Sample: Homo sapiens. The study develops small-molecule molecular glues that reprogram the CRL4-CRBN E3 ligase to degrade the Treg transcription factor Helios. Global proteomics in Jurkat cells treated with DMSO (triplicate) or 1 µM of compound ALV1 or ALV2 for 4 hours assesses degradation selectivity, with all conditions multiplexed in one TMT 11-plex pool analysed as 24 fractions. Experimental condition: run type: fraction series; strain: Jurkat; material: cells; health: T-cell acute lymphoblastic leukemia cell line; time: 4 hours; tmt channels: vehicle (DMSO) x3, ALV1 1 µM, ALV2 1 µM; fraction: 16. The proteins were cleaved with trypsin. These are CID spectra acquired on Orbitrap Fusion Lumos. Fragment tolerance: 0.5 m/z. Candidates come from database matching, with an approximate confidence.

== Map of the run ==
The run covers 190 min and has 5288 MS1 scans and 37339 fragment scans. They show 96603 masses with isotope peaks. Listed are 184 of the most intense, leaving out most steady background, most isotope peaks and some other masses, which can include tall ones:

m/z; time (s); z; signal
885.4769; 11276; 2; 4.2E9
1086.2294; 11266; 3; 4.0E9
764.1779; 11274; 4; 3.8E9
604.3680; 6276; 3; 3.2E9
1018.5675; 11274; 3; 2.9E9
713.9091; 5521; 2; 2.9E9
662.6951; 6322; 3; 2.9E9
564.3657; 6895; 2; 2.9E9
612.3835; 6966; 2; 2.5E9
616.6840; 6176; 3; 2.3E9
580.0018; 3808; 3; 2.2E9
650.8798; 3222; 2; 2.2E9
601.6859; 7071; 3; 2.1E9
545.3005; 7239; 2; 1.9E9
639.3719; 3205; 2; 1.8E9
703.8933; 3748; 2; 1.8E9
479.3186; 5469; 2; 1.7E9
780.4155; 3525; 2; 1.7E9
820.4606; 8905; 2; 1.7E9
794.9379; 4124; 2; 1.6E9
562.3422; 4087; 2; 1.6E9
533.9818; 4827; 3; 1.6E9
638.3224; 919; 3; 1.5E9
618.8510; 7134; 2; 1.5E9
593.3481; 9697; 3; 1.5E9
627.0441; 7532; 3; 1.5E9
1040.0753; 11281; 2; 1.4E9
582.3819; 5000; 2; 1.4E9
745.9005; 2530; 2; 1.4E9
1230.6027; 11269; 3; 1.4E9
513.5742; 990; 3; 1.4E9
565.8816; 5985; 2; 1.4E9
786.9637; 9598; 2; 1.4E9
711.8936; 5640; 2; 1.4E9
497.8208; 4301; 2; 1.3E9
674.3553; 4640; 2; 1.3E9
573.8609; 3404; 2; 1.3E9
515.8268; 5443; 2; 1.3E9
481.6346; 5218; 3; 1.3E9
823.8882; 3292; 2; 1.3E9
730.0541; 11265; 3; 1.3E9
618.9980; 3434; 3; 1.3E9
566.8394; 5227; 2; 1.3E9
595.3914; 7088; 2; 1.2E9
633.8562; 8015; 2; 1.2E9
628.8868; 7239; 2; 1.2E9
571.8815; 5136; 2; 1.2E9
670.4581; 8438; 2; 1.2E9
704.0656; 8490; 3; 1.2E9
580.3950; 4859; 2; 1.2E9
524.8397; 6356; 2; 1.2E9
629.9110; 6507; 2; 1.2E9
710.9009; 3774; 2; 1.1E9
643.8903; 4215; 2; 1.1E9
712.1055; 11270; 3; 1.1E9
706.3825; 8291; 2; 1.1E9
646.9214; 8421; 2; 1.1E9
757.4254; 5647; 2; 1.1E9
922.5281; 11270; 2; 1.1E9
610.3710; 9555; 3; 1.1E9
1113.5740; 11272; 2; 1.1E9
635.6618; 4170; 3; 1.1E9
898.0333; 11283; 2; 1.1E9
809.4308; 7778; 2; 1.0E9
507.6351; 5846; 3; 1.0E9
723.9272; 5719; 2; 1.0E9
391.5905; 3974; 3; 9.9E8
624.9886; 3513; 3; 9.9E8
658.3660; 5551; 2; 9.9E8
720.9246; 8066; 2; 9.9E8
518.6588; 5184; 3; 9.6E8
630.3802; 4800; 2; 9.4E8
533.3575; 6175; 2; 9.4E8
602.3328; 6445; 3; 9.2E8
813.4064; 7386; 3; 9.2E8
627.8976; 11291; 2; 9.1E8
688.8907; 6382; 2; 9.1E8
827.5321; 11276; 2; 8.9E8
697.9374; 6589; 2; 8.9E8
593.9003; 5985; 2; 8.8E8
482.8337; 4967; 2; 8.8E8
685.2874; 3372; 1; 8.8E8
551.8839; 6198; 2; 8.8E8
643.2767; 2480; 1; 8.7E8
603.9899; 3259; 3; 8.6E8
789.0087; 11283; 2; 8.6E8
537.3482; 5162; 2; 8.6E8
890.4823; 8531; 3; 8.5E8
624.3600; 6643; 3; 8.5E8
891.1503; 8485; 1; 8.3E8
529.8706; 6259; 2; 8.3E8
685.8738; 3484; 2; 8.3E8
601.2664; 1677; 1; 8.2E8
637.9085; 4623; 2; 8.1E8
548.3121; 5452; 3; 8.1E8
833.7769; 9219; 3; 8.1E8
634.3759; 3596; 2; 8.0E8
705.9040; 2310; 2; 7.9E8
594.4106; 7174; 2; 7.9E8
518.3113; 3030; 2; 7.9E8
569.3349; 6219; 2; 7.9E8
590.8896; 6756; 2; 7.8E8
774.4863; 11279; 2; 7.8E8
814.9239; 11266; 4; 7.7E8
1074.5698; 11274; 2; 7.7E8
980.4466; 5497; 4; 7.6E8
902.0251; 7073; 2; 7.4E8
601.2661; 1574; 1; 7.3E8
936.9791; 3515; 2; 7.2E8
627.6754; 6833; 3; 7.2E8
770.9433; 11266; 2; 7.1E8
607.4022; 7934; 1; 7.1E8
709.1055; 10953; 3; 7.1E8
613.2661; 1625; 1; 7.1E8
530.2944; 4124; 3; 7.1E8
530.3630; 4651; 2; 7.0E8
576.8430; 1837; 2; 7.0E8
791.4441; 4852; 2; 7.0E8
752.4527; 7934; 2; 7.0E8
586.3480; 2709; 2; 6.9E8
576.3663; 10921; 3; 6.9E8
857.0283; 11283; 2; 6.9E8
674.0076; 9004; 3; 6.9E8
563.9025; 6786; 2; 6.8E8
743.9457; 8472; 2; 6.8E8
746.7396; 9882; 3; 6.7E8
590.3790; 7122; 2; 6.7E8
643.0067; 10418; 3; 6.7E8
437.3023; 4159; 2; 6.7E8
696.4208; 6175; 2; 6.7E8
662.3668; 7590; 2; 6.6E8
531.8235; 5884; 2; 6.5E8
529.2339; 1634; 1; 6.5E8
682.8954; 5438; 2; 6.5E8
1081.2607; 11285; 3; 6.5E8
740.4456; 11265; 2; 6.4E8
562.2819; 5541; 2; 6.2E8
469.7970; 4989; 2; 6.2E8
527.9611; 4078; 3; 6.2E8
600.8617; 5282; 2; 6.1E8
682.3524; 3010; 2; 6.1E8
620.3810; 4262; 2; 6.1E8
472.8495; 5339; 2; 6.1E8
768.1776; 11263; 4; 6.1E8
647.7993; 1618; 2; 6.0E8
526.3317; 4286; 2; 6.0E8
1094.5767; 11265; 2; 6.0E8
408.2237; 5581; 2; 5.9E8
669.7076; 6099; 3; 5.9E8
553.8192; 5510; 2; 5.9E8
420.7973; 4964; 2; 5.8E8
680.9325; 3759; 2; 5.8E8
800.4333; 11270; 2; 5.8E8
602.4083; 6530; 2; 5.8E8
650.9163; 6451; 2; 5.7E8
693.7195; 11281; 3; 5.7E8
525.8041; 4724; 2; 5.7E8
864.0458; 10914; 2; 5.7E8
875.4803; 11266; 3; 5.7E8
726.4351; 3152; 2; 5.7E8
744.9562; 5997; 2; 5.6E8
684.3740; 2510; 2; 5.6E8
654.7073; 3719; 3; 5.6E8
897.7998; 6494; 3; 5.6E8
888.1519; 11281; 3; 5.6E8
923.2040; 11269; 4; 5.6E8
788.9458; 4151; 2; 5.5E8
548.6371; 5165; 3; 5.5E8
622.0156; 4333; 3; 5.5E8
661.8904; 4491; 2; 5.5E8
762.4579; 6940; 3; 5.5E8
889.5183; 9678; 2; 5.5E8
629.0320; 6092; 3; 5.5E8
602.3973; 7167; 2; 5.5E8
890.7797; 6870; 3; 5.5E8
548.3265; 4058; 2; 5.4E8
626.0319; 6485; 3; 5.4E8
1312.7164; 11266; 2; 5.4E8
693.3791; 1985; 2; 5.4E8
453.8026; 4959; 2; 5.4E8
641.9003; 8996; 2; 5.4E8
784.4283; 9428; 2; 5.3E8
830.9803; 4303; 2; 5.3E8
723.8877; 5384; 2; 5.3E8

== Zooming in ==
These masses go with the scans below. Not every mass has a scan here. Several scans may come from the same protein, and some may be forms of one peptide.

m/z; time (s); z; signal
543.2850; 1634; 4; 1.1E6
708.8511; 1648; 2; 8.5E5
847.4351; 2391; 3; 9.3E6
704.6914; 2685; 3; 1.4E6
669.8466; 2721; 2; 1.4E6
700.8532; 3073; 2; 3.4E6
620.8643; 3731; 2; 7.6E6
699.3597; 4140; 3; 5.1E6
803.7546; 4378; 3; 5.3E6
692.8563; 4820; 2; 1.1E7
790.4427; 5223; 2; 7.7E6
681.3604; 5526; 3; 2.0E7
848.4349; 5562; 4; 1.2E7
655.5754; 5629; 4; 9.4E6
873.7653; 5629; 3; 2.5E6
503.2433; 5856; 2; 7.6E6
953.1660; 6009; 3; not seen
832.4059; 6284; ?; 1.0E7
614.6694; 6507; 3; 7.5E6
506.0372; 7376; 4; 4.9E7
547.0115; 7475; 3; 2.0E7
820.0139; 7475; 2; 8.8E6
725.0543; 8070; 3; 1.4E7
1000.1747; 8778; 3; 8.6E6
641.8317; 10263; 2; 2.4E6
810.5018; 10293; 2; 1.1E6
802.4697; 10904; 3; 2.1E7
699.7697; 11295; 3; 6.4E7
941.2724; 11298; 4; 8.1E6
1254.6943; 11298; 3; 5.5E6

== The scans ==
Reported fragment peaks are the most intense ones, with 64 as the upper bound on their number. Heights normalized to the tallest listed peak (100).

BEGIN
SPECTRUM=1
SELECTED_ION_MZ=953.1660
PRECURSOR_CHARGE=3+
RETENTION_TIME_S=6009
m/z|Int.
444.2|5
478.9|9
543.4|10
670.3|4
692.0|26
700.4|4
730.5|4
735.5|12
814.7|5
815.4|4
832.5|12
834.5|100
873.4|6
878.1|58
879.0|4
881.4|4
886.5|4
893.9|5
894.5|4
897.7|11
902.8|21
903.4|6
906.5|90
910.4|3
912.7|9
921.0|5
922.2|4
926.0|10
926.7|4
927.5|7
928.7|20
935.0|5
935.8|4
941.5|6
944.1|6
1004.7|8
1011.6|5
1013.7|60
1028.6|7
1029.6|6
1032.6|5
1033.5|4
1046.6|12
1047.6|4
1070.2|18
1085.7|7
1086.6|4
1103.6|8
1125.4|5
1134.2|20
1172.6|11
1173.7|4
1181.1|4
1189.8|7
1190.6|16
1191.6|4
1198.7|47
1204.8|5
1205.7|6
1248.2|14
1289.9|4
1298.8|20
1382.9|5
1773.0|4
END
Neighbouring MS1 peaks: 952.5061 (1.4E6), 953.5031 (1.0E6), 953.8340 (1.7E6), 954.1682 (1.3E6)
Sequence: NM[+15.9949]TVEQLLTGSPTSPTVEPEK[+229.1629]PTR, confident
Protein: (E3-independent) E2 ubiquitin-conjugating enzyme (UBE2O, Q9C0C9)
Assigned peaks: 834.5 -> y13 2+; 906.5 -> y15 2+; 1013.7 -> y17 2+; 878.1 -> y14 2+; 1198.7 -> y20 2+; 692.0 -> y10 2+; 1298.8 -> y22 2+; 1134.2 -> y19 2+; 1070.2 -> y18 2+; 1190.6 -> b11; 1248.2 -> y21 2+; 832.5 -> b7; 735.5 -> y11 2+; 1046.6 -> b9; 1172.6 -> b11-H2O; 897.7 -> y15-H2O 2+; 543.4 -> y7 2+; 478.9 -> y6 2+; 1004.7 -> y17-H2O 2+; 1103.6 -> b10; 1085.7 -> y7; 1028.6 -> b9-H2O; 1189.8 -> y20-H2O 2+; 927.5 -> b8-H2O; 444.2 -> b4-H2O; 1382.9 -> y10; 815.4 -> b7-NH3; 1773.0 -> b17; 730.5 -> y4; 1289.9 -> y22-H2O 2+; 1191.6 -> b11 iso1; 1047.6 -> b9 iso1

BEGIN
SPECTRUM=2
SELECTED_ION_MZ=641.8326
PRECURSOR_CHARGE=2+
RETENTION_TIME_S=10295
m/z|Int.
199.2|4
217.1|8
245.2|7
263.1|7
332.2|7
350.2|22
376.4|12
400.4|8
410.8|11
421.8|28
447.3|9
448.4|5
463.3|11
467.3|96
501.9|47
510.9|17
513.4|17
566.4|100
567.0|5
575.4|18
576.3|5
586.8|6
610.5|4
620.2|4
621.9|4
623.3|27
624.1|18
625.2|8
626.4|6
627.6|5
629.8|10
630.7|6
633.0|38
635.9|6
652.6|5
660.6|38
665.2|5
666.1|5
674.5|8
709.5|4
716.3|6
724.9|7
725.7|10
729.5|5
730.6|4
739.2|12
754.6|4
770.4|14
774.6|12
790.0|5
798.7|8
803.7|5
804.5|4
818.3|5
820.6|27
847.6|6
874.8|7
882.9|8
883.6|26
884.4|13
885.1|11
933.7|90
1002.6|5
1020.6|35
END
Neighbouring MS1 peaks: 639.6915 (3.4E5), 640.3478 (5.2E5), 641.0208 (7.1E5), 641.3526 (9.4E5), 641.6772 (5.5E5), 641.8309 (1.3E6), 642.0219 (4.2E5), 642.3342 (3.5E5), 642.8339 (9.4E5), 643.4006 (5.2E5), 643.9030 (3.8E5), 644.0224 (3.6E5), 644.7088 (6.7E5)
Sequence: [+229.1629]-AVLFC[+57.0215]LSED, confident
Protein: Cofilin-1 (CFL1, P23528)
Assigned peaks: 933.7 -> b6; 633.0 -> precursor-H2O 2+; 660.6 -> b4; 1020.6 -> b7; 623.3 -> y5; 820.6 -> b5; 883.6 -> y7; 350.2 -> y3; 513.4 -> b3; 770.4 -> y6; 884.4 -> y7 iso1; 463.3 -> y4; 400.4 -> b2; 332.2 -> y3-H2O; 245.2 -> y2-H2O; 263.1 -> y2; 1002.6 -> b7-H2O

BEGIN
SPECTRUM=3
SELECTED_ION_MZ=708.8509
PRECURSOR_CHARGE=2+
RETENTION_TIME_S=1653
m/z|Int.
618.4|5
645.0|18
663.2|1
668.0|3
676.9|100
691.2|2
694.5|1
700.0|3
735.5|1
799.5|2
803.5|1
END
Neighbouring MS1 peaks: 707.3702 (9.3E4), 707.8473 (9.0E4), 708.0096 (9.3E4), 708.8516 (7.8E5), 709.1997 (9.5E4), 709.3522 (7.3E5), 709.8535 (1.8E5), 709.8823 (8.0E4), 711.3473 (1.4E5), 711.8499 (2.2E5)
Sequence: [+229.1629]-C[+57.0215]LDEM[+15.9949]M[+15.9949]K[+229.1629], tentative
Protein: Ras GTPase-activating protein 2 (RASA2, Q15283), if the peptide is right
Assigned peaks: 618.4 -> b3; 700.0 -> precursor-H2O 2+

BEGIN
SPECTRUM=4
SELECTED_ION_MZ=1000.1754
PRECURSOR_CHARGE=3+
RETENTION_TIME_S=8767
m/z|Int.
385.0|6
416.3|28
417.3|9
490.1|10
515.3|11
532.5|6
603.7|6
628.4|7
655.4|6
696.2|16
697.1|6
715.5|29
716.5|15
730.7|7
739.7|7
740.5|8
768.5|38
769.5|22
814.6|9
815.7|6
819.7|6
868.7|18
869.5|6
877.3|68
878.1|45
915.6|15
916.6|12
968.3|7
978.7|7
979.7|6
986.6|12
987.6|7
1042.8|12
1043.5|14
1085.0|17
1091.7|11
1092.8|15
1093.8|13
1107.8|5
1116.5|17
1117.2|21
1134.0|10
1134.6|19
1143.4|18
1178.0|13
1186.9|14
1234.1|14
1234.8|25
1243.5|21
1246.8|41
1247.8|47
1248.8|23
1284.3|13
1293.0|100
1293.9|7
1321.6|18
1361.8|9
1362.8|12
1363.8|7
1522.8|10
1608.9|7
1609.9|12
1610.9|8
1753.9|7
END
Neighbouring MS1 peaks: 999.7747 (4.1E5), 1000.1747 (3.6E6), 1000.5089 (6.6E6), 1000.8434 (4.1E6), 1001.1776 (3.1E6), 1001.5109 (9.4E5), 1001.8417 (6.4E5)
Sequence: [+229.1629]-AC[+57.0215]HGLPLINGQSC[+57.0215]DPYATVSLVGPSR, confident
Protein: Ras GTPase-activating protein 2 (RASA2, Q15283)
Assigned peaks: 877.3 -> b14 2+; 1246.8 -> y12; 768.5 -> b5; 715.5 -> y7; 416.3 -> y4; 1234.8 -> a10; 769.5 -> b5 iso1; 1116.5 -> y21 2+; 696.2 -> b11 2+; 716.5 -> y7 iso1; 915.6 -> y9; 1042.8 -> b17 2+; 986.6 -> y10; 1091.7 -> b8; 515.3 -> y5; 490.1 -> b7 2+; 1361.8 -> y13; 814.6 -> y8; 417.3 -> y4 iso1; 740.5 -> a5; 739.7 -> b12 2+; 628.4 -> y6; 987.6 -> y10 iso1; 1608.9 -> y15; 978.7 -> b7; 655.4 -> b4; 819.7 -> b13 2+; 603.7 -> b9 2+; 385.0 -> b5 2+

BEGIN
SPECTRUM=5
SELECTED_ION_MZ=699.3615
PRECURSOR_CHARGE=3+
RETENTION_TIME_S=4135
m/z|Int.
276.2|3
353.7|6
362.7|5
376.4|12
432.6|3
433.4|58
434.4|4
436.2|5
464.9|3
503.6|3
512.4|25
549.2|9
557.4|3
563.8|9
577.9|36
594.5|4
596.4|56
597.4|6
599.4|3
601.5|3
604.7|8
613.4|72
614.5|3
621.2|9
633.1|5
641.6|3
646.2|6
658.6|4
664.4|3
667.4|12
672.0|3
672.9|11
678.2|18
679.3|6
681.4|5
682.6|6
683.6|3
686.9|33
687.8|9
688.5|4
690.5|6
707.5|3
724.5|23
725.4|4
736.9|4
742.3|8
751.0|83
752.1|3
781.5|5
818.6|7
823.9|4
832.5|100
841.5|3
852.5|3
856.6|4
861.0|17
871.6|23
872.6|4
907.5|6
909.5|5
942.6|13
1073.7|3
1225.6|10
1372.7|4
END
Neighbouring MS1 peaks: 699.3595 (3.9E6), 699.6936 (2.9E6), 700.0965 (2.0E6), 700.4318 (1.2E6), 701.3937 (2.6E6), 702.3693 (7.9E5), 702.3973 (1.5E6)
Sequence: [+229.1629]-HDAEVQNMAFQYGK[+229.1629], confident
Protein: All trans-polyprenyl-diphosphate synthase PDSS2 (PDSS2, Q86YH6)
Assigned peaks: 832.5 -> b12 2+; 751.0 -> b11 2+; 613.4 -> b9 2+; 433.4 -> y2; 596.4 -> y3; 577.9 -> b8 2+; 686.9 -> b10 2+; 512.4 -> b7 2+; 871.6 -> y5; 724.5 -> y4; 678.2 -> b10-H2O 2+ or b10-NH3 2+; 861.0 -> b13 2+; 942.6 -> y6; 376.4 -> y1; 1225.6 -> b9; 597.4 -> y3 iso1; 781.5 -> b5; 909.5 -> b6; 1372.7 -> b10; 594.5 -> y8 2+; 872.6 -> y5 iso1; 725.4 -> y4 iso1; 434.4 -> y2 iso1; 658.6 -> y9 2+; 664.4 -> b4-H2O; 707.5 -> y4-NH3; 1073.7 -> y7

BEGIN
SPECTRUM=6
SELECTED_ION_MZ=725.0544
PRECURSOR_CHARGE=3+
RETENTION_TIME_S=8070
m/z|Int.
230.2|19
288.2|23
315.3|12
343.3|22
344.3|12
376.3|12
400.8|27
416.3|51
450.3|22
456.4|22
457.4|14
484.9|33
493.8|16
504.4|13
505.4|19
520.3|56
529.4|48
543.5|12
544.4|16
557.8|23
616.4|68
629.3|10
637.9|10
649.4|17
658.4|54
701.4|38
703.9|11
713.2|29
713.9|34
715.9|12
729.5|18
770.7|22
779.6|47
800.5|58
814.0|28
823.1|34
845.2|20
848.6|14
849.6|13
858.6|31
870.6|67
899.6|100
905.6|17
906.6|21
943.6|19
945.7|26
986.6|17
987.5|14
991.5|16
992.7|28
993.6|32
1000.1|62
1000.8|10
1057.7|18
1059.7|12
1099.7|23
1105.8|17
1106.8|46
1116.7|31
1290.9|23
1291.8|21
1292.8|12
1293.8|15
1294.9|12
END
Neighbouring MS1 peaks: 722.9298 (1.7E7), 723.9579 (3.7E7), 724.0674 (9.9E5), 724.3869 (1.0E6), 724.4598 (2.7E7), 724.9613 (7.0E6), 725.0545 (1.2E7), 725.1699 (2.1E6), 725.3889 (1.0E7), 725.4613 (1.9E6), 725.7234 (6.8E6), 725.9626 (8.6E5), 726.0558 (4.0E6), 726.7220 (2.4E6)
Sequence: [+229.1629]-DC[+57.0215]PVVVSAGNSELSLQLR, confident
Protein: Sorting nexin-17 (SNX17, Q15036)
Assigned peaks: 899.6 -> b6; 616.4 -> y5; 870.6 -> b15-H2O 2+; 1000.1 -> b17 2+; 800.5 -> b5; 658.4 -> b11 2+; 416.3 -> y3; 529.4 -> y4; 779.6 -> b13 2+; 701.4 -> b4; 823.1 -> b14 2+; 713.9 -> b12-H2O 2+; 1116.7 -> y10; 858.6 -> y7; 814.0 -> b14-H2O 2+; 945.7 -> y8; 557.8 -> b9 2+; 288.2 -> y2; 943.6 -> b16 2+; 505.4 -> b2; 1057.7 -> b8; 729.5 -> y6; 986.6 -> b7; 649.4 -> b11-H2O 2+; 1059.7 -> y9; 637.9 -> y12 2+

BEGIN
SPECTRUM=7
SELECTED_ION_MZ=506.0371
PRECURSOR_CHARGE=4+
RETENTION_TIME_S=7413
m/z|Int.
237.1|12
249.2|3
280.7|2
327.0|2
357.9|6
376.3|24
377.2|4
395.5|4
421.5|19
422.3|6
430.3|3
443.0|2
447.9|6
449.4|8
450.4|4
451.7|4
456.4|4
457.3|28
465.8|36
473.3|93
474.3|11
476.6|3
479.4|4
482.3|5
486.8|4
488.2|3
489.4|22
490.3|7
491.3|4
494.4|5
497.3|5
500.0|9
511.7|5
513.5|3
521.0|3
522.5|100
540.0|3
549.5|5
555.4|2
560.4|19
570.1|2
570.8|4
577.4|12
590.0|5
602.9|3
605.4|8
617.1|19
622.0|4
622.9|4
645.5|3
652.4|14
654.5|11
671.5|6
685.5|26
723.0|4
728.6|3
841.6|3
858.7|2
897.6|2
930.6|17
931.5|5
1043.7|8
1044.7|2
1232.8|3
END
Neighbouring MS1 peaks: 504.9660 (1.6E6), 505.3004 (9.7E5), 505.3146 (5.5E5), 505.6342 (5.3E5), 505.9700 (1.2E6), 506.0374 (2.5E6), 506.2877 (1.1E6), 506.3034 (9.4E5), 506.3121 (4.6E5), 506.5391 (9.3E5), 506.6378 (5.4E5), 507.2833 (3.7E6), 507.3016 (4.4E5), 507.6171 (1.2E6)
Sequence: [+229.1629]-TVFHEEFIHYLK[+229.1629], confident
Protein: Condensin complex subunit 3 (NCAPG, Q9BPX3)
Assigned peaks: 457.3 -> b9 3+; 685.5 -> b9 2+; 376.3 -> y1; 489.4 -> y2; 617.1 -> b8 2+; 560.4 -> b7 2+; 652.4 -> y3; 577.4 -> b3; 654.5 -> y8 2+; 490.3 -> y2 iso1; 590.0 -> y7 2+; 486.8 -> b6 2+; 377.2 -> y1 iso1; 723.0 -> y9 2+; 1232.8 -> b8; 430.3 -> b2

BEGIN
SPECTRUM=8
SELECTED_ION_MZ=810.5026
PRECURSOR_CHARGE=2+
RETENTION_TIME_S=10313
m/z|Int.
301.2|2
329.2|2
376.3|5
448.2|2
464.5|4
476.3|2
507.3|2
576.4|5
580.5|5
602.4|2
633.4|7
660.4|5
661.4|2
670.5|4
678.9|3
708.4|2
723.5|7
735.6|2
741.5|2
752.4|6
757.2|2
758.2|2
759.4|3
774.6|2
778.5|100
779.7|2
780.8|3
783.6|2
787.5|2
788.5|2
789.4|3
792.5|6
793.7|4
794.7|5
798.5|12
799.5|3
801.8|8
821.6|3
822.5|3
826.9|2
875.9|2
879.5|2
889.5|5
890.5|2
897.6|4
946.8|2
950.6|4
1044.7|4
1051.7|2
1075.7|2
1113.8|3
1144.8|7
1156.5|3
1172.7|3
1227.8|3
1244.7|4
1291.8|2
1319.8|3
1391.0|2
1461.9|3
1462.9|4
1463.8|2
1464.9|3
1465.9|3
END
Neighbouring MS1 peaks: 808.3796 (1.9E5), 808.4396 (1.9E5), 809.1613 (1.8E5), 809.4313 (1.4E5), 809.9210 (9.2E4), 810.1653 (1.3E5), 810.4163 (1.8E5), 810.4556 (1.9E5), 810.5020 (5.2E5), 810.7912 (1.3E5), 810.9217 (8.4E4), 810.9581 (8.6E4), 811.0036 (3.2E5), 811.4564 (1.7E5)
Sequence: [+229.1629]-VM[+15.9949]PLIIQGFK[+229.1629], fairly confident
Protein: Selenide, water dikinase 1 (SEPHS1, P49903)
Assigned peaks: 801.8 -> precursor-H2O 2+; 1144.8 -> y8; 376.3 -> y1; 580.5 -> y3; 1244.7 -> b9; 799.5 -> b5; 821.6 -> y5; 301.2 -> a1; 1291.8 -> y9; 708.4 -> y4; 476.3 -> b2; 329.2 -> b1; 448.2 -> a2

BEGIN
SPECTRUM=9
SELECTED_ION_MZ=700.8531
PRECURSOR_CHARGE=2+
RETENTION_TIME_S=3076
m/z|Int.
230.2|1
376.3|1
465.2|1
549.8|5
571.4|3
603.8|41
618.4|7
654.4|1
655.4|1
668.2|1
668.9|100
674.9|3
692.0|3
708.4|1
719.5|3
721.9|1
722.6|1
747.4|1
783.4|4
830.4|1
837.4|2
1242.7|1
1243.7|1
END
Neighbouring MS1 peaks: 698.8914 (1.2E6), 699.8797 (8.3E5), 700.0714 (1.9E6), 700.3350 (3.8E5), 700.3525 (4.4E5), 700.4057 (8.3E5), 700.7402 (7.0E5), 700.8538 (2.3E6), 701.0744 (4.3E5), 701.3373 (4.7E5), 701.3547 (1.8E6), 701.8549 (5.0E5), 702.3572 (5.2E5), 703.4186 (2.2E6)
Sequence: [+229.1629]-C[+57.0215]LDEM[+15.9949]MK[+229.1629], tentative / [+229.1629]-C[+57.0215]LDEMM[+15.9949]K[+229.1629], doubtful
The peaks do not settle the modification site.
Protein: Ras GTPase-activating protein 2 (RASA2, Q15283)
Assigned peaks under the best match: 618.4 -> b3; 783.4 -> y4; 692.0 -> precursor-H2O 2+; 719.5 -> a4; 747.4 -> b4; 376.3 -> y1; 654.4 -> y3

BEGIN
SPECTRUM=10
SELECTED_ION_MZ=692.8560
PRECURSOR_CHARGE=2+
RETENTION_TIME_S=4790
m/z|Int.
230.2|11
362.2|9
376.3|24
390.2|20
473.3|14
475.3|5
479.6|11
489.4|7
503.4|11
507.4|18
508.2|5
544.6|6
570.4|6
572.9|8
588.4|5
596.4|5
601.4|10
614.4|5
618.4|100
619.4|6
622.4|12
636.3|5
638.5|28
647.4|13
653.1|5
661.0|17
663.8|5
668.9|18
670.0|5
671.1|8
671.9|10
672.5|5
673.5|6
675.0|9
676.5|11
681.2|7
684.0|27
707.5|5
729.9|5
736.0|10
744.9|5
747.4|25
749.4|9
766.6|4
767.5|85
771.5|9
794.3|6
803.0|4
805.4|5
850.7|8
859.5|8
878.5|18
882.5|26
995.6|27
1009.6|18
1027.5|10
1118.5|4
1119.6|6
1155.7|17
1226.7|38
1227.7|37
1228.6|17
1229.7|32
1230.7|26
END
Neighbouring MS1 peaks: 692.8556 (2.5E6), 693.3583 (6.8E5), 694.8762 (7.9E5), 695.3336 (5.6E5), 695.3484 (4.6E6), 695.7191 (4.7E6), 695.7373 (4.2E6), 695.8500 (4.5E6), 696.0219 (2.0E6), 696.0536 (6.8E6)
Sequence: [+229.1629]-C[+57.0215]LDEMMK[+229.1629], confident
Protein: Ras GTPase-activating protein 2 (RASA2, Q15283)
Assigned peaks: 618.4 -> b3; 767.5 -> y4; 638.5 -> y3; 684.0 -> precursor-H2O 2+; 995.6 -> y6; 882.5 -> y5; 747.4 -> b4; 376.3 -> y1; 390.2 -> b1; 1009.6 -> b6; 878.5 -> b5; 507.4 -> y2; 503.4 -> b2; 601.4 -> b3-NH3; 749.4 -> y4-H2O; 362.2 -> a1; 619.4 -> b3 iso1; 508.2 -> y2 iso1; 475.3 -> a2

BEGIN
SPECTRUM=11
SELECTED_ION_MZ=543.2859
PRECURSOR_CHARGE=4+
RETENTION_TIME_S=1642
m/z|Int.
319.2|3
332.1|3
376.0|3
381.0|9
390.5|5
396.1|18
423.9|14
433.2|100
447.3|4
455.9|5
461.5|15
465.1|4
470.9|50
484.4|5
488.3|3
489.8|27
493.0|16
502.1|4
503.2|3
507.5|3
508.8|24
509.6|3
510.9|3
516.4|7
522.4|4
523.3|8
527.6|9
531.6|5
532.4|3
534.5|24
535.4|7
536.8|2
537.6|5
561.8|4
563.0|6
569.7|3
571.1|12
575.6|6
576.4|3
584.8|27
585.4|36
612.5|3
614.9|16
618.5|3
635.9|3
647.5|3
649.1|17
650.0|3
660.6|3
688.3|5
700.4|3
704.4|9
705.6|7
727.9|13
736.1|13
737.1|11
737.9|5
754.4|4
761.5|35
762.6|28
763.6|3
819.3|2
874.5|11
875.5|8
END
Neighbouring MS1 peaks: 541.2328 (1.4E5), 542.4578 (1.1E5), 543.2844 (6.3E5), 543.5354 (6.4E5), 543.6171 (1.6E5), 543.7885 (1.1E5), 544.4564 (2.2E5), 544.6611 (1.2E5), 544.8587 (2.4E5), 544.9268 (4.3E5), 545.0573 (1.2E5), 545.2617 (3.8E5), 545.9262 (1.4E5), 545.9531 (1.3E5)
Sequence: [+229.1629]-SGDRN[+0.9840]GLTHQLGGLSQGSR, fairly confident / [+229.1629]-SGDRNGLTHQ[+0.9840]LGGLSQGSR, doubtful
The peaks do not settle the modification site.
Protein: NF-kappa-B-activating protein (NKAP, Q8N5F7)
Assigned peaks under the best match: 433.2 -> b10 3+; 470.9 -> b11 3+ or y14 3+; 761.5 -> y8; 584.8 -> b9 2+; 489.8 -> b12 3+; 508.8 -> b13 3+; 534.5 -> y5; 649.1 -> b10 2+; 493.0 -> y10-H2O 2+; 874.5 -> y9; 704.4 -> y7; 381.0 -> b5 2+ or y11 3+; 535.4 -> y5 iso1; 447.3 -> y4; 319.2 -> y3; 647.5 -> y6

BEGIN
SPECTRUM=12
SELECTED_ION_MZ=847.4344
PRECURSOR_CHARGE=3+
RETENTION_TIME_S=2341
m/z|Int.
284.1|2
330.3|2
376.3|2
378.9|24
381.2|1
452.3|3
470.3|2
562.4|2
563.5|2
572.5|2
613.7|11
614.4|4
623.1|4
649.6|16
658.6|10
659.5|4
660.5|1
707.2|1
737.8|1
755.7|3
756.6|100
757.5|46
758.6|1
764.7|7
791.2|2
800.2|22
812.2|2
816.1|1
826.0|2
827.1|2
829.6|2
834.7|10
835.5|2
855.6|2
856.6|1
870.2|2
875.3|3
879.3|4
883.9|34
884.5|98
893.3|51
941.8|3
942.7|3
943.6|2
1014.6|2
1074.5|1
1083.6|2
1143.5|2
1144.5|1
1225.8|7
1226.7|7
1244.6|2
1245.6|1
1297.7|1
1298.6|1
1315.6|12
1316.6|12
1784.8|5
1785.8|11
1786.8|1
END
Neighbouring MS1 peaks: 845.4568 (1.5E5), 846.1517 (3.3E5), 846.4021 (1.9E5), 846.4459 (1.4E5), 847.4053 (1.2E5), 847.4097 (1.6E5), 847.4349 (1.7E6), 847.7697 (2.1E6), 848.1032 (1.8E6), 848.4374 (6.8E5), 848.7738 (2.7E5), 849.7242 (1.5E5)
Sequence: [+229.1629]-DHTDQTSETAPDASVPPSVK[+229.1629], confident
Protein: (E3-independent) E2 ubiquitin-conjugating enzyme (UBE2O, Q9C0C9)
Assigned peaks: 756.6 -> y5; 893.3 -> b15 2+; 757.5 -> y5 iso1; 883.9 -> b15-H2O 2+; 378.9 -> y5 2+; 800.2 -> b13 2+; 1316.6 -> b10 iso1; 1315.6 -> b10; 613.7 -> y10 2+; 658.6 -> b10 2+; 834.7 -> b14-H2O 2+; 1226.7 -> b9-H2O; 1225.8 -> y10; 1784.8 -> b15; 623.1 -> b9 2+; 942.7 -> y7; 941.8 -> b16 2+; 855.6 -> y6; 562.4 -> y3; 943.6 -> y7 iso1; 572.5 -> b8 2+; 376.3 -> y1; 1244.6 -> b9; 1143.5 -> b8; 1245.6 -> b9 iso1; 856.6 -> y6 iso1; 1144.5 -> b8 iso1

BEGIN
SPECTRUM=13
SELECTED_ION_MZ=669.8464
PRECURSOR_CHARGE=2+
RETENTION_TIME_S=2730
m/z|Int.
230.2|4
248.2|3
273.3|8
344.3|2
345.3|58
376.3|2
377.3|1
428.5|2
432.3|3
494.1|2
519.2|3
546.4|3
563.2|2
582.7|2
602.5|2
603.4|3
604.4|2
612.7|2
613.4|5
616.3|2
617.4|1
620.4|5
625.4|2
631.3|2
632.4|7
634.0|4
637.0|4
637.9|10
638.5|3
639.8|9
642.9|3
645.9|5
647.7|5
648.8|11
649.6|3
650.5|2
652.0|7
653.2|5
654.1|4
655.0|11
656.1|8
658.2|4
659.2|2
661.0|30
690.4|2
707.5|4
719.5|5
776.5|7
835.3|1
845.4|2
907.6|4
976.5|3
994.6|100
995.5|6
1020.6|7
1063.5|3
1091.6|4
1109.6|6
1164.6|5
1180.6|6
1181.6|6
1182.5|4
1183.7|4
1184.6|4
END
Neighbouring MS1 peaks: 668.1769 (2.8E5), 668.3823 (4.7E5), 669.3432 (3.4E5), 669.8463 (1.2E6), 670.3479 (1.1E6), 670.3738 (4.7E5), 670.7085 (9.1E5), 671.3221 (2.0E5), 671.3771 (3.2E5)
Sequence: [+229.1629]-N[+0.9840]SSISGPFGSR, confident
Protein: Periodic tryptophan protein 1 homolog (PWP1, Q13610)
Assigned peaks: 994.6 -> y10; 345.3 -> b1; 661.0 -> precursor-H2O 2+; 1020.6 -> b8; 776.5 -> b6; 632.4 -> b4; 995.5 -> y10 iso1; 620.4 -> y6; 719.5 -> b5; 1164.6 -> b10; 907.6 -> y9; 707.5 -> y7; 432.3 -> b2; 519.2 -> b3; 603.4 -> y6-NH3; 976.5 -> y10-H2O; 546.4 -> y5-NH3

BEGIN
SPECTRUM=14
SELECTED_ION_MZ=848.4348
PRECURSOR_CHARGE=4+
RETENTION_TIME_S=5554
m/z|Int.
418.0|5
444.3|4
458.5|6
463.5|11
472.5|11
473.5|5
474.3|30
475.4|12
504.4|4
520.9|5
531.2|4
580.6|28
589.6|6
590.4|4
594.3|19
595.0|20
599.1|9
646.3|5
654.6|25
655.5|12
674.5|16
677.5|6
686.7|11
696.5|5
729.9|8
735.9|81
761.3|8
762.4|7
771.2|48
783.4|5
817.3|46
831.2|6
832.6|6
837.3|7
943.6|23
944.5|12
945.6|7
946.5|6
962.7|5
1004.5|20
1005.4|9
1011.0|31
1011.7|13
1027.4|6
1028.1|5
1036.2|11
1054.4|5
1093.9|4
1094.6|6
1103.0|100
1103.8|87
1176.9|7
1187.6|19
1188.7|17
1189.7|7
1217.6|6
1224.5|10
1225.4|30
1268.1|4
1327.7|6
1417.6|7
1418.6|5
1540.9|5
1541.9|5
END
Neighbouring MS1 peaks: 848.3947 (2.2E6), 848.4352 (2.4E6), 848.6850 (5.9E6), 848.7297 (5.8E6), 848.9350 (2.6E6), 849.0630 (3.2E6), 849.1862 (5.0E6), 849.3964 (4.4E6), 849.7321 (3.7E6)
Sequence: [+229.1629]-HISESC[+57.0215]PFPSPGGQLAEVHSVSPEQGAK[+229.1629], fairly confident
Protein: Probable ATP-dependent RNA helicase DDX59 (DDX59, Q5T1V6)
Assigned peaks: 1103.0 -> y20 2+; 735.9 -> y20 3+; 1011.0 -> y18 2+; 943.6 -> b6; 594.3 -> b8 2+; 1187.6 -> b8; 1188.7 -> b8 iso1; 944.5 -> b6 iso1; 472.5 -> b6 2+; 686.7 -> b10 2+; 1224.5 -> y22 2+; 761.3 -> y5; 520.9 -> b7 2+; 696.5 -> b4; 783.4 -> b5; 1054.4 -> y19 2+; 504.4 -> y3

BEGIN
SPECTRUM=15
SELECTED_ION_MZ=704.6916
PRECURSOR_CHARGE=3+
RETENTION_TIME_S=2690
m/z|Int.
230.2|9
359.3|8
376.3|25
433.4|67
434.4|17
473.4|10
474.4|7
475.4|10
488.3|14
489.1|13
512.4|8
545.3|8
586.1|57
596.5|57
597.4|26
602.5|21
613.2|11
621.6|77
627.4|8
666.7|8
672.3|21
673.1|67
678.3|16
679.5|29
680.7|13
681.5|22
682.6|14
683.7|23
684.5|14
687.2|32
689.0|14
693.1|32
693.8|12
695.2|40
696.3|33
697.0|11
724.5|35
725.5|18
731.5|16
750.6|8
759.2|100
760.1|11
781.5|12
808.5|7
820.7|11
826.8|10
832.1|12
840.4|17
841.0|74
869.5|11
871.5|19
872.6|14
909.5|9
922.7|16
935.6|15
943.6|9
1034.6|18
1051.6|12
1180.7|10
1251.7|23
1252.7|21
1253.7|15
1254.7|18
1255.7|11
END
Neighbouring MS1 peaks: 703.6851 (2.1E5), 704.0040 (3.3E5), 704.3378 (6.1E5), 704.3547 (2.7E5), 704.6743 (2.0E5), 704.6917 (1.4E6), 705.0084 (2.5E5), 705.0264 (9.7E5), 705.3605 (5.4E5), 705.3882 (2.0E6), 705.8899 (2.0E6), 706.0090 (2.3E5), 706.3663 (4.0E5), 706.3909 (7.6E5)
Against scan 5, this peptide measures about 15.99 Da heavier. Shared peaks include scan 5's b5, b6, b7 2+, y1, y2, y3, y4 and y5. Shifted by that mass, divided by the ion's charge: that scan's b8 2+ to 586.1, b9 2+ to 621.6, b10 2+ to 695.2, b11 2+ to 759.2, b12 2+ to 840.4.
Sequence: [+229.1629]-HDAEVQNM[+15.9949]AFQYGK[+229.1629], confident
Protein: All trans-polyprenyl-diphosphate synthase PDSS2 (PDSS2, Q86YH6)
Assigned peaks: 759.2 -> b11 2+; 621.6 -> b9 2+; 433.4 -> y2; 596.5 -> y3; 586.1 -> b8 2+; 695.2 -> b10 2+; 724.5 -> y4; 597.4 -> y3 iso1; 376.3 -> y1; 602.5 -> y8 2+; 871.5 -> y5; 725.5 -> y4 iso1; 840.4 -> b12 2+; 434.4 -> y2 iso1; 781.5 -> b5; 909.5 -> b6; 359.3 -> y1-NH3; 750.6 -> b11-NH3 2+; 545.3 -> y7 2+; 512.4 -> b7 2+; 666.7 -> y9 2+

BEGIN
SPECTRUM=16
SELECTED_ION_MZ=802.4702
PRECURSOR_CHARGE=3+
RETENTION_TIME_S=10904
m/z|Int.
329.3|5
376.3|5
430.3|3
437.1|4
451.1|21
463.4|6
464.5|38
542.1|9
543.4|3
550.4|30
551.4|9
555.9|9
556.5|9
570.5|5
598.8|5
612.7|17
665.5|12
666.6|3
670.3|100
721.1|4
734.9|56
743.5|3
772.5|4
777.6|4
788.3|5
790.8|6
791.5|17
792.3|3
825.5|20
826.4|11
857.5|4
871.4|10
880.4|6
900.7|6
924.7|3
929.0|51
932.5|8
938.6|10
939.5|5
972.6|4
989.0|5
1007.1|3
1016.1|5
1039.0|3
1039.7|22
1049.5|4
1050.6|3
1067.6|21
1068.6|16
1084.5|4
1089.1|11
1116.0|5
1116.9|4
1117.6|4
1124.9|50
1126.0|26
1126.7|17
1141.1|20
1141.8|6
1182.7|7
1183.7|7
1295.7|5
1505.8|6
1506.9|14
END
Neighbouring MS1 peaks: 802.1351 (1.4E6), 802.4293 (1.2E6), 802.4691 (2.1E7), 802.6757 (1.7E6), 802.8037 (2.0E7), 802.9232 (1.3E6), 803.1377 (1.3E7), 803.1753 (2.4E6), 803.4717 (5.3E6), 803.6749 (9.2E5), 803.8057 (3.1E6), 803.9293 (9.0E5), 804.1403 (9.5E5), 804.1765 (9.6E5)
Sequence: [+229.1629]-VTLK[+229.1629]PILDEIC[+57.0215]DSSK[+229.1629], confident
Protein: Ras GTPase-activating protein 2 (RASA2, Q15283)
Assigned peaks: 670.3 -> b8 2+; 734.9 -> b9 2+; 929.0 -> b12 2+; 550.4 -> y3; 1067.6 -> y7; 451.1 -> b4 2+; 825.5 -> y5; 791.5 -> b10 2+; 612.7 -> b7 2+; 1068.6 -> y7 iso1; 665.5 -> y4; 826.4 -> y5 iso1; 938.6 -> y6; 871.4 -> b11 2+; 555.9 -> b6 2+; 551.4 -> y3 iso1; 1182.7 -> y8; 1505.8 -> y11; 463.4 -> y2; 900.7 -> b4; 1295.7 -> y9; 329.3 -> b1; 939.5 -> y6 iso1; 376.3 -> y1; 543.4 -> b3; 430.3 -> b2; 666.6 -> y4 iso1

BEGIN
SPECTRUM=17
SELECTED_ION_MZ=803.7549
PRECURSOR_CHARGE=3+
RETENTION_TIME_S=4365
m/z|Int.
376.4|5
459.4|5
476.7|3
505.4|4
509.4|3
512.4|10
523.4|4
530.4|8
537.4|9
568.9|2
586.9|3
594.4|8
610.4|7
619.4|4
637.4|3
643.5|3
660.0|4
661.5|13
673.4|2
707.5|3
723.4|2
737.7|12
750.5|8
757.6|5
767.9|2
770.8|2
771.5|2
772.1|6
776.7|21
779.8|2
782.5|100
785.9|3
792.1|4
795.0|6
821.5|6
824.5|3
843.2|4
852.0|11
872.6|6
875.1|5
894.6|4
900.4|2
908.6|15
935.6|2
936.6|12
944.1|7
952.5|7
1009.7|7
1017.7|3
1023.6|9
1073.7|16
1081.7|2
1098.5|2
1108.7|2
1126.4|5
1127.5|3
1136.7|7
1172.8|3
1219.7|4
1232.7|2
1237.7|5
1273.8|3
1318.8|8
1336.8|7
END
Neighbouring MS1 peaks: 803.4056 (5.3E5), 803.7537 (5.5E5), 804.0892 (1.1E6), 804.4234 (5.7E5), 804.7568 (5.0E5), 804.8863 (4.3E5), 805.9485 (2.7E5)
Sequence: [+229.1629]-TSQDYQALTVHDNLAM[+15.9949]K[+229.1629], confident
Protein: Condensin complex subunit 3 (NCAPG, Q9BPX3)
Assigned peaks: 1073.7 -> y7; 908.6 -> b14 2+; 661.5 -> b4; 936.6 -> y6; 737.7 -> b11 2+; 852.0 -> b13 2+; 512.4 -> b7 2+; 537.4 -> y7 2+; 1023.6 -> b7; 594.4 -> y3; 944.1 -> b15 2+; 952.5 -> b6; 1336.8 -> b10; 1136.7 -> b8; 795.0 -> b12 2+; 821.5 -> y5; 875.1 -> y13 2+; 1237.7 -> b9; 376.4 -> y1; 619.4 -> b9 2+; 505.4 -> y2-H2O; 1219.7 -> b9-H2O; 523.4 -> y2; 1017.7 -> b16 2+; 824.5 -> b5; 707.5 -> y4; 1273.8 -> y9; 586.9 -> y8 2+; 637.4 -> y9 2+; 1172.8 -> y8

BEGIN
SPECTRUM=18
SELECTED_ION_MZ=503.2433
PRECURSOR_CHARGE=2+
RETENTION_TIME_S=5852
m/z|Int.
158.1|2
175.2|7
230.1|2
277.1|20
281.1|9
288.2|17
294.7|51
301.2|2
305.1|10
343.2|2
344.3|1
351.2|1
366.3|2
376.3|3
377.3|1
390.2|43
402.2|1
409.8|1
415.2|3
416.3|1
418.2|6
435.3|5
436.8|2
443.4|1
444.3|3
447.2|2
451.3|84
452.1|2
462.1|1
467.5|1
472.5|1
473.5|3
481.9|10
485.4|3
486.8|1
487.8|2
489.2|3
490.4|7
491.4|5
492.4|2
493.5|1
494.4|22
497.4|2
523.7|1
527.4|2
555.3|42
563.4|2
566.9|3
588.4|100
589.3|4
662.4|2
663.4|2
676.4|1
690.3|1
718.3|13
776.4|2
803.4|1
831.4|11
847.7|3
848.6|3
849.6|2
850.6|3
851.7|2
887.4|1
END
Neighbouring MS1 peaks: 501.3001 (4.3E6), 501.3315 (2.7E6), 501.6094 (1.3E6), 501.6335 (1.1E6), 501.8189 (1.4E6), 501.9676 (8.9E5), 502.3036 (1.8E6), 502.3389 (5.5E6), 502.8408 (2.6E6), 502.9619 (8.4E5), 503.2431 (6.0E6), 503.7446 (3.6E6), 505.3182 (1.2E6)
Sequence: none found

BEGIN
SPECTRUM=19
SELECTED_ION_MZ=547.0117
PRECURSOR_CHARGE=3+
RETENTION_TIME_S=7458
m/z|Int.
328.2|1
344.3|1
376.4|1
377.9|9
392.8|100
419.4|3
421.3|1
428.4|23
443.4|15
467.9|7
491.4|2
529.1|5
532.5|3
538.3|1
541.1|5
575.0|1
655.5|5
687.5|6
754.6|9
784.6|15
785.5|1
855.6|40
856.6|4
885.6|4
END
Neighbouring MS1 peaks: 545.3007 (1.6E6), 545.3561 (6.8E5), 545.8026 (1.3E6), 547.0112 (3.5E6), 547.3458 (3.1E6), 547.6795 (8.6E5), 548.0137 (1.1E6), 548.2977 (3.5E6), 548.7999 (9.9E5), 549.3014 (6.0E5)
Sequence: [+229.1629]-AIQIVTPPVDK[+229.1629], confident
Protein: Caspase-10 (CASP10, Q92851)
Assigned peaks: 392.8 -> y5 2+; 855.6 -> b6; 428.4 -> b6 2+; 443.4 -> y6 2+; 784.6 -> y5; 754.6 -> b5; 377.9 -> b5 2+; 467.9 -> b7-H2O 2+; 687.5 -> y4; 655.5 -> b4; 856.6 -> b6 iso1; 885.6 -> y6; 419.4 -> b6-H2O 2+; 491.4 -> y2; 376.4 -> y1; 785.5 -> y5 iso1

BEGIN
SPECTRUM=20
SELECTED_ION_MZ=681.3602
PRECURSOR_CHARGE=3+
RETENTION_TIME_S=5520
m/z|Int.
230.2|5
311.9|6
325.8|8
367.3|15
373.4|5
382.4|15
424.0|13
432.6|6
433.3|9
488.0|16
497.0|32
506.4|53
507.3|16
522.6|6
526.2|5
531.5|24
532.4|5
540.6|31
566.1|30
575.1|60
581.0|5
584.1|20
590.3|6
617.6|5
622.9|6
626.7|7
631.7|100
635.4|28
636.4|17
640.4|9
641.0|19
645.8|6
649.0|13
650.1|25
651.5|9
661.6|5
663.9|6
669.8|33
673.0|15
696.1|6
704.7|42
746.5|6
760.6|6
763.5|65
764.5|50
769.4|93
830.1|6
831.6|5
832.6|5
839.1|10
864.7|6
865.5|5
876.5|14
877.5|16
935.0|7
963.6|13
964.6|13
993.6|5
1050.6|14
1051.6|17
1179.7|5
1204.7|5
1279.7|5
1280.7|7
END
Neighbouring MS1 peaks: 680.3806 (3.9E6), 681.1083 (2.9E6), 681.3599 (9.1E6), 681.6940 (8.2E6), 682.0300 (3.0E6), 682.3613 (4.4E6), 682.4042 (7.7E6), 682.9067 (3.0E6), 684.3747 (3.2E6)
Sequence: [+229.1629]-HPWLTQSSIQEPSFR, confident
Protein: Serine/threonine-protein kinase 17A (STK17A, Q9UEE5)
Assigned peaks: 769.4 -> b11 2+; 763.5 -> b4 or y6; 575.1 -> b8-H2O 2+; 506.4 -> y4; 704.7 -> b10 2+; 497.0 -> b6 2+; 540.6 -> b7 2+; 635.4 -> y5; 531.5 -> b7-H2O 2+; 584.1 -> b8 2+; 507.3 -> y4 iso1; 382.4 -> b4 2+ or y6 2+; 367.3 -> b1; 1050.6 -> y9; 876.5 -> y7; 964.6 -> a6; 963.6 -> y8; 640.4 -> y11 2+ or b9 2+; 325.8 -> b3 2+; 864.7 -> b5; 581.0 -> y10-H2O 2+

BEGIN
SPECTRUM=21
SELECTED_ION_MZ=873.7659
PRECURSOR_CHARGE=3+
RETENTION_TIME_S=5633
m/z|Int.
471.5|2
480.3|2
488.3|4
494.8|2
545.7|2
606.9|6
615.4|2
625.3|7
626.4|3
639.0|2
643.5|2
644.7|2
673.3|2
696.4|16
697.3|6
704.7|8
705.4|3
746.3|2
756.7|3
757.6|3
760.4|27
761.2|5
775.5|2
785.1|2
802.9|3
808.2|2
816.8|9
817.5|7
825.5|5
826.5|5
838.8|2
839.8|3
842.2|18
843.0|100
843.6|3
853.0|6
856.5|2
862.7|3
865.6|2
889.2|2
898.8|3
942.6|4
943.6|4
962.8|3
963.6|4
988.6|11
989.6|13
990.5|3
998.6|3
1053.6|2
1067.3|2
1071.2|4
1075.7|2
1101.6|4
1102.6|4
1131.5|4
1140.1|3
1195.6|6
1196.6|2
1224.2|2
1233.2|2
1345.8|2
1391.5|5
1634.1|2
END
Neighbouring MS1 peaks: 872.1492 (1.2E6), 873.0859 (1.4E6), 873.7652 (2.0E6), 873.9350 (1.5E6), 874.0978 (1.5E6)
Sequence: [+229.1629]-LHYLGEFGEDQIYEAHQQGR, confident
Protein: Marginal zone B- and B1-cell-specific protein (MZB1, Q8WU39)
Assigned peaks: 760.4 -> b11 2+; 696.4 -> y6; 988.6 -> y8; 816.8 -> b12 2+; 625.3 -> y5; 697.3 -> y6 iso1; 825.5 -> y7; 942.6 -> b6; 488.3 -> y4; 1101.6 -> y9; 626.4 -> y5 iso1; 480.3 -> b2

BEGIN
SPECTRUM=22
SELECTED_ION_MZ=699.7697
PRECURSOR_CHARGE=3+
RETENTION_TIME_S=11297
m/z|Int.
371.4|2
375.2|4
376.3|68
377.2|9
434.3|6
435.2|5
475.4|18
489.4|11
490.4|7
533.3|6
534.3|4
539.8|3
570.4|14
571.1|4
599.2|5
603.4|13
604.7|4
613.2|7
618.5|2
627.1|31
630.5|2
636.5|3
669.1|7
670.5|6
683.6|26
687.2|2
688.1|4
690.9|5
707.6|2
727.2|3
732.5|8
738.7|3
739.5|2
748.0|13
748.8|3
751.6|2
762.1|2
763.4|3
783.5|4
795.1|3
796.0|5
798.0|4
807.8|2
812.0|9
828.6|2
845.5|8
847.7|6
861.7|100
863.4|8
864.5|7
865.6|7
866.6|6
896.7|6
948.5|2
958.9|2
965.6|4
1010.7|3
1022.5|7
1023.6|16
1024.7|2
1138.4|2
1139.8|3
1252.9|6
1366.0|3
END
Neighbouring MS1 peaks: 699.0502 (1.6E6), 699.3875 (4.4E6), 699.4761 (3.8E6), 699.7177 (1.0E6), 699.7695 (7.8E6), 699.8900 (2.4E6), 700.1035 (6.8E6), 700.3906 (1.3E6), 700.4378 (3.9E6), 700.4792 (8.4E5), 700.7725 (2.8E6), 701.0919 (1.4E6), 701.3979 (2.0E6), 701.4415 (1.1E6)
Sequence: [+229.1629]-DLLVLLNEILEQVK[+229.1629], confident
Protein: Condensin complex subunit 3 (NCAPG, Q9BPX3)
Assigned peaks: 861.7 -> b13 2+; 376.3 -> y1; 627.1 -> b9 2+; 683.6 -> b10 2+; 475.4 -> y2; 570.4 -> b8 2+; 603.4 -> y3; 748.0 -> b11 2+; 377.2 -> y1 iso1; 845.5 -> y5; 732.5 -> y4; 896.7 -> b6; 670.5 -> b4; 1252.9 -> b9; 783.5 -> b5; 1366.0 -> b10; 1139.8 -> b8; 1010.7 -> b7

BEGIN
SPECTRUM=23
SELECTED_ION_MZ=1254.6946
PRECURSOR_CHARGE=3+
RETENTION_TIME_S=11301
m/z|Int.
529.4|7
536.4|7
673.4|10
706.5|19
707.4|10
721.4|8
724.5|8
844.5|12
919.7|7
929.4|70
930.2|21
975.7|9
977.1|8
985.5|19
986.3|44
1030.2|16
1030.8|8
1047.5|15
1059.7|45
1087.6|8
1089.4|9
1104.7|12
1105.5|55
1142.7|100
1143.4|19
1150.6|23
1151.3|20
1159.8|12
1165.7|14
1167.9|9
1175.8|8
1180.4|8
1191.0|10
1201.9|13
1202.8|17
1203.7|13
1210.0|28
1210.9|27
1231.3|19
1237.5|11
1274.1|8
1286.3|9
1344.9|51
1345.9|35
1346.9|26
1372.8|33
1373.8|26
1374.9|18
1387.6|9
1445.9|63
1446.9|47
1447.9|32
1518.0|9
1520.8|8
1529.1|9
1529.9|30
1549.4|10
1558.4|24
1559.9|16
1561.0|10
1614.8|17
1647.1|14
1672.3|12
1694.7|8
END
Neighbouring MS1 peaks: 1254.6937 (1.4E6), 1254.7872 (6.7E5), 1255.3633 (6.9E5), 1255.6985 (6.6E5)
Sequence: [+229.1629]-LDVENSSEVAVSVLNALFSITPLSELVGLC[+57.0215]K[+229.1629], fairly confident
Protein: Condensin complex subunit 3 (NCAPG, Q9BPX3)
Assigned peaks: 929.4 -> b16 2+; 1445.9 -> y11; 1344.9 -> y10; 1446.9 -> y11 iso1; 1345.9 -> y10 iso1; 1372.8 -> b11; 1529.9 -> y27-H2O 2+; 1210.0 -> b21 2+; 1373.8 -> b11 iso1; 985.5 -> b17 2+; 706.5 -> y4; 1202.8 -> b9; 1203.7 -> b9 iso1; 707.4 -> y4 iso1; 1529.1 -> b27 2+; 536.4 -> y2; 529.4 -> a3

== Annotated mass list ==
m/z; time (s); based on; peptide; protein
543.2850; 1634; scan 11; [+229.1629]-SGDRN[+0.9840]GLTHQLGGLSQGSR (site uncertain); NKAP
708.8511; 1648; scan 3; [+229.1629]-C[+57.0215]LDEM[+15.9949]M[+15.9949]K[+229.1629] (uncertain); RASA2, if the peptide is right
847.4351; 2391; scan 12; [+229.1629]-DHTDQTSETAPDASVPPSVK[+229.1629]; UBE2O
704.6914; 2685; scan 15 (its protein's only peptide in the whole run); [+229.1629]-HDAEVQNM[+15.9949]AFQYGK[+229.1629]; PDSS2 (rests on one peptide)
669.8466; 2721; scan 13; [+229.1629]-N[+0.9840]SSISGPFGSR; PWP1
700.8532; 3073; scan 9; [+229.1629]-C[+57.0215]LDEM[+15.9949]MK[+229.1629] (site uncertain); RASA2
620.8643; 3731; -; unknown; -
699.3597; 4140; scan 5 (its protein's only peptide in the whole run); [+229.1629]-HDAEVQNMAFQYGK[+229.1629]; PDSS2 (rests on one peptide)
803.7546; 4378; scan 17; [+229.1629]-TSQDYQALTVHDNLAM[+15.9949]K[+229.1629]; NCAPG
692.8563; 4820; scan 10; [+229.1629]-C[+57.0215]LDEMMK[+229.1629]; RASA2
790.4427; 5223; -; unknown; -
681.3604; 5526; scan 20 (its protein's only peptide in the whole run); [+229.1629]-HPWLTQSSIQEPSFR; STK17A (rests on one peptide)
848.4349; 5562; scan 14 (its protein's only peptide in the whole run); [+229.1629]-HISESC[+57.0215]PFPSPGGQLAEVHSVSPEQGAK[+229.1629]; DDX59 (rests on one peptide)
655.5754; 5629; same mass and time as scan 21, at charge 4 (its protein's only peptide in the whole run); [+229.1629]-LHYLGEFGEDQIYEAHQQGR; MZB1 (rests on one peptide)
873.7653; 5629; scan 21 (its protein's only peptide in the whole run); [+229.1629]-LHYLGEFGEDQIYEAHQQGR; MZB1 (rests on one peptide)
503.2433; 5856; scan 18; unknown; -
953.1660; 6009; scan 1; NM[+15.9949]TVEQLLTGSPTSPTVEPEK[+229.1629]PTR; UBE2O
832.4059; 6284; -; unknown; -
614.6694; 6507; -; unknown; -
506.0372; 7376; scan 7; [+229.1629]-TVFHEEFIHYLK[+229.1629]; NCAPG
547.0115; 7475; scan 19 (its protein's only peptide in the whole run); [+229.1629]-AIQIVTPPVDK[+229.1629]; CASP10 (rests on one peptide)
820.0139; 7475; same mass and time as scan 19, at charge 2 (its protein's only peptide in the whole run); [+229.1629]-AIQIVTPPVDK[+229.1629]; CASP10 (rests on one peptide)
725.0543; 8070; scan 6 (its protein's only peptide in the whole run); [+229.1629]-DC[+57.0215]PVVVSAGNSELSLQLR; SNX17 (rests on one peptide)
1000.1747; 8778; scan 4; [+229.1629]-AC[+57.0215]HGLPLINGQSC[+57.0215]DPYATVSLVGPSR; RASA2
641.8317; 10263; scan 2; [+229.1629]-AVLFC[+57.0215]LSED; CFL1
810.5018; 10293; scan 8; [+229.1629]-VM[+15.9949]PLIIQGFK[+229.1629]; SEPHS1
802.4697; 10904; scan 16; [+229.1629]-VTLK[+229.1629]PILDEIC[+57.0215]DSSK[+229.1629]; RASA2
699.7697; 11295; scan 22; [+229.1629]-DLLVLLNEILEQVK[+229.1629]; NCAPG
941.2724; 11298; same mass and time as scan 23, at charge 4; [+229.1629]-LDVENSSEVAVSVLNALFSITPLSELVGLC[+57.0215]K[+229.1629]; NCAPG
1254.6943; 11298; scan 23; [+229.1629]-LDVENSSEVAVSVLNALFSITPLSELVGLC[+57.0215]K[+229.1629]; NCAPG

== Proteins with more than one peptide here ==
- Scans 1 and 12: 2 peptides of (E3-independent) E2 ubiquitin-conjugating enzyme (UBE2O, Q9C0C9). These scans cover residues 826-849 and 1214-1233 of its 1292 residues.
- Scans 4, 9, 10 and 16: 3 peptides of Ras GTPase-activating protein 2 (RASA2, Q15283). These scans cover residues 179-204, 405-411 and 420-434 of its 850 residues. Scan 3 may belong here too.
- Scans 7, 17, 22 and 23: 4 peptides of Condensin complex subunit 3 (NCAPG, Q9BPX3). These scans cover residues 42-53, 288-318, 817-833 and 866-879 of its 1015 residues.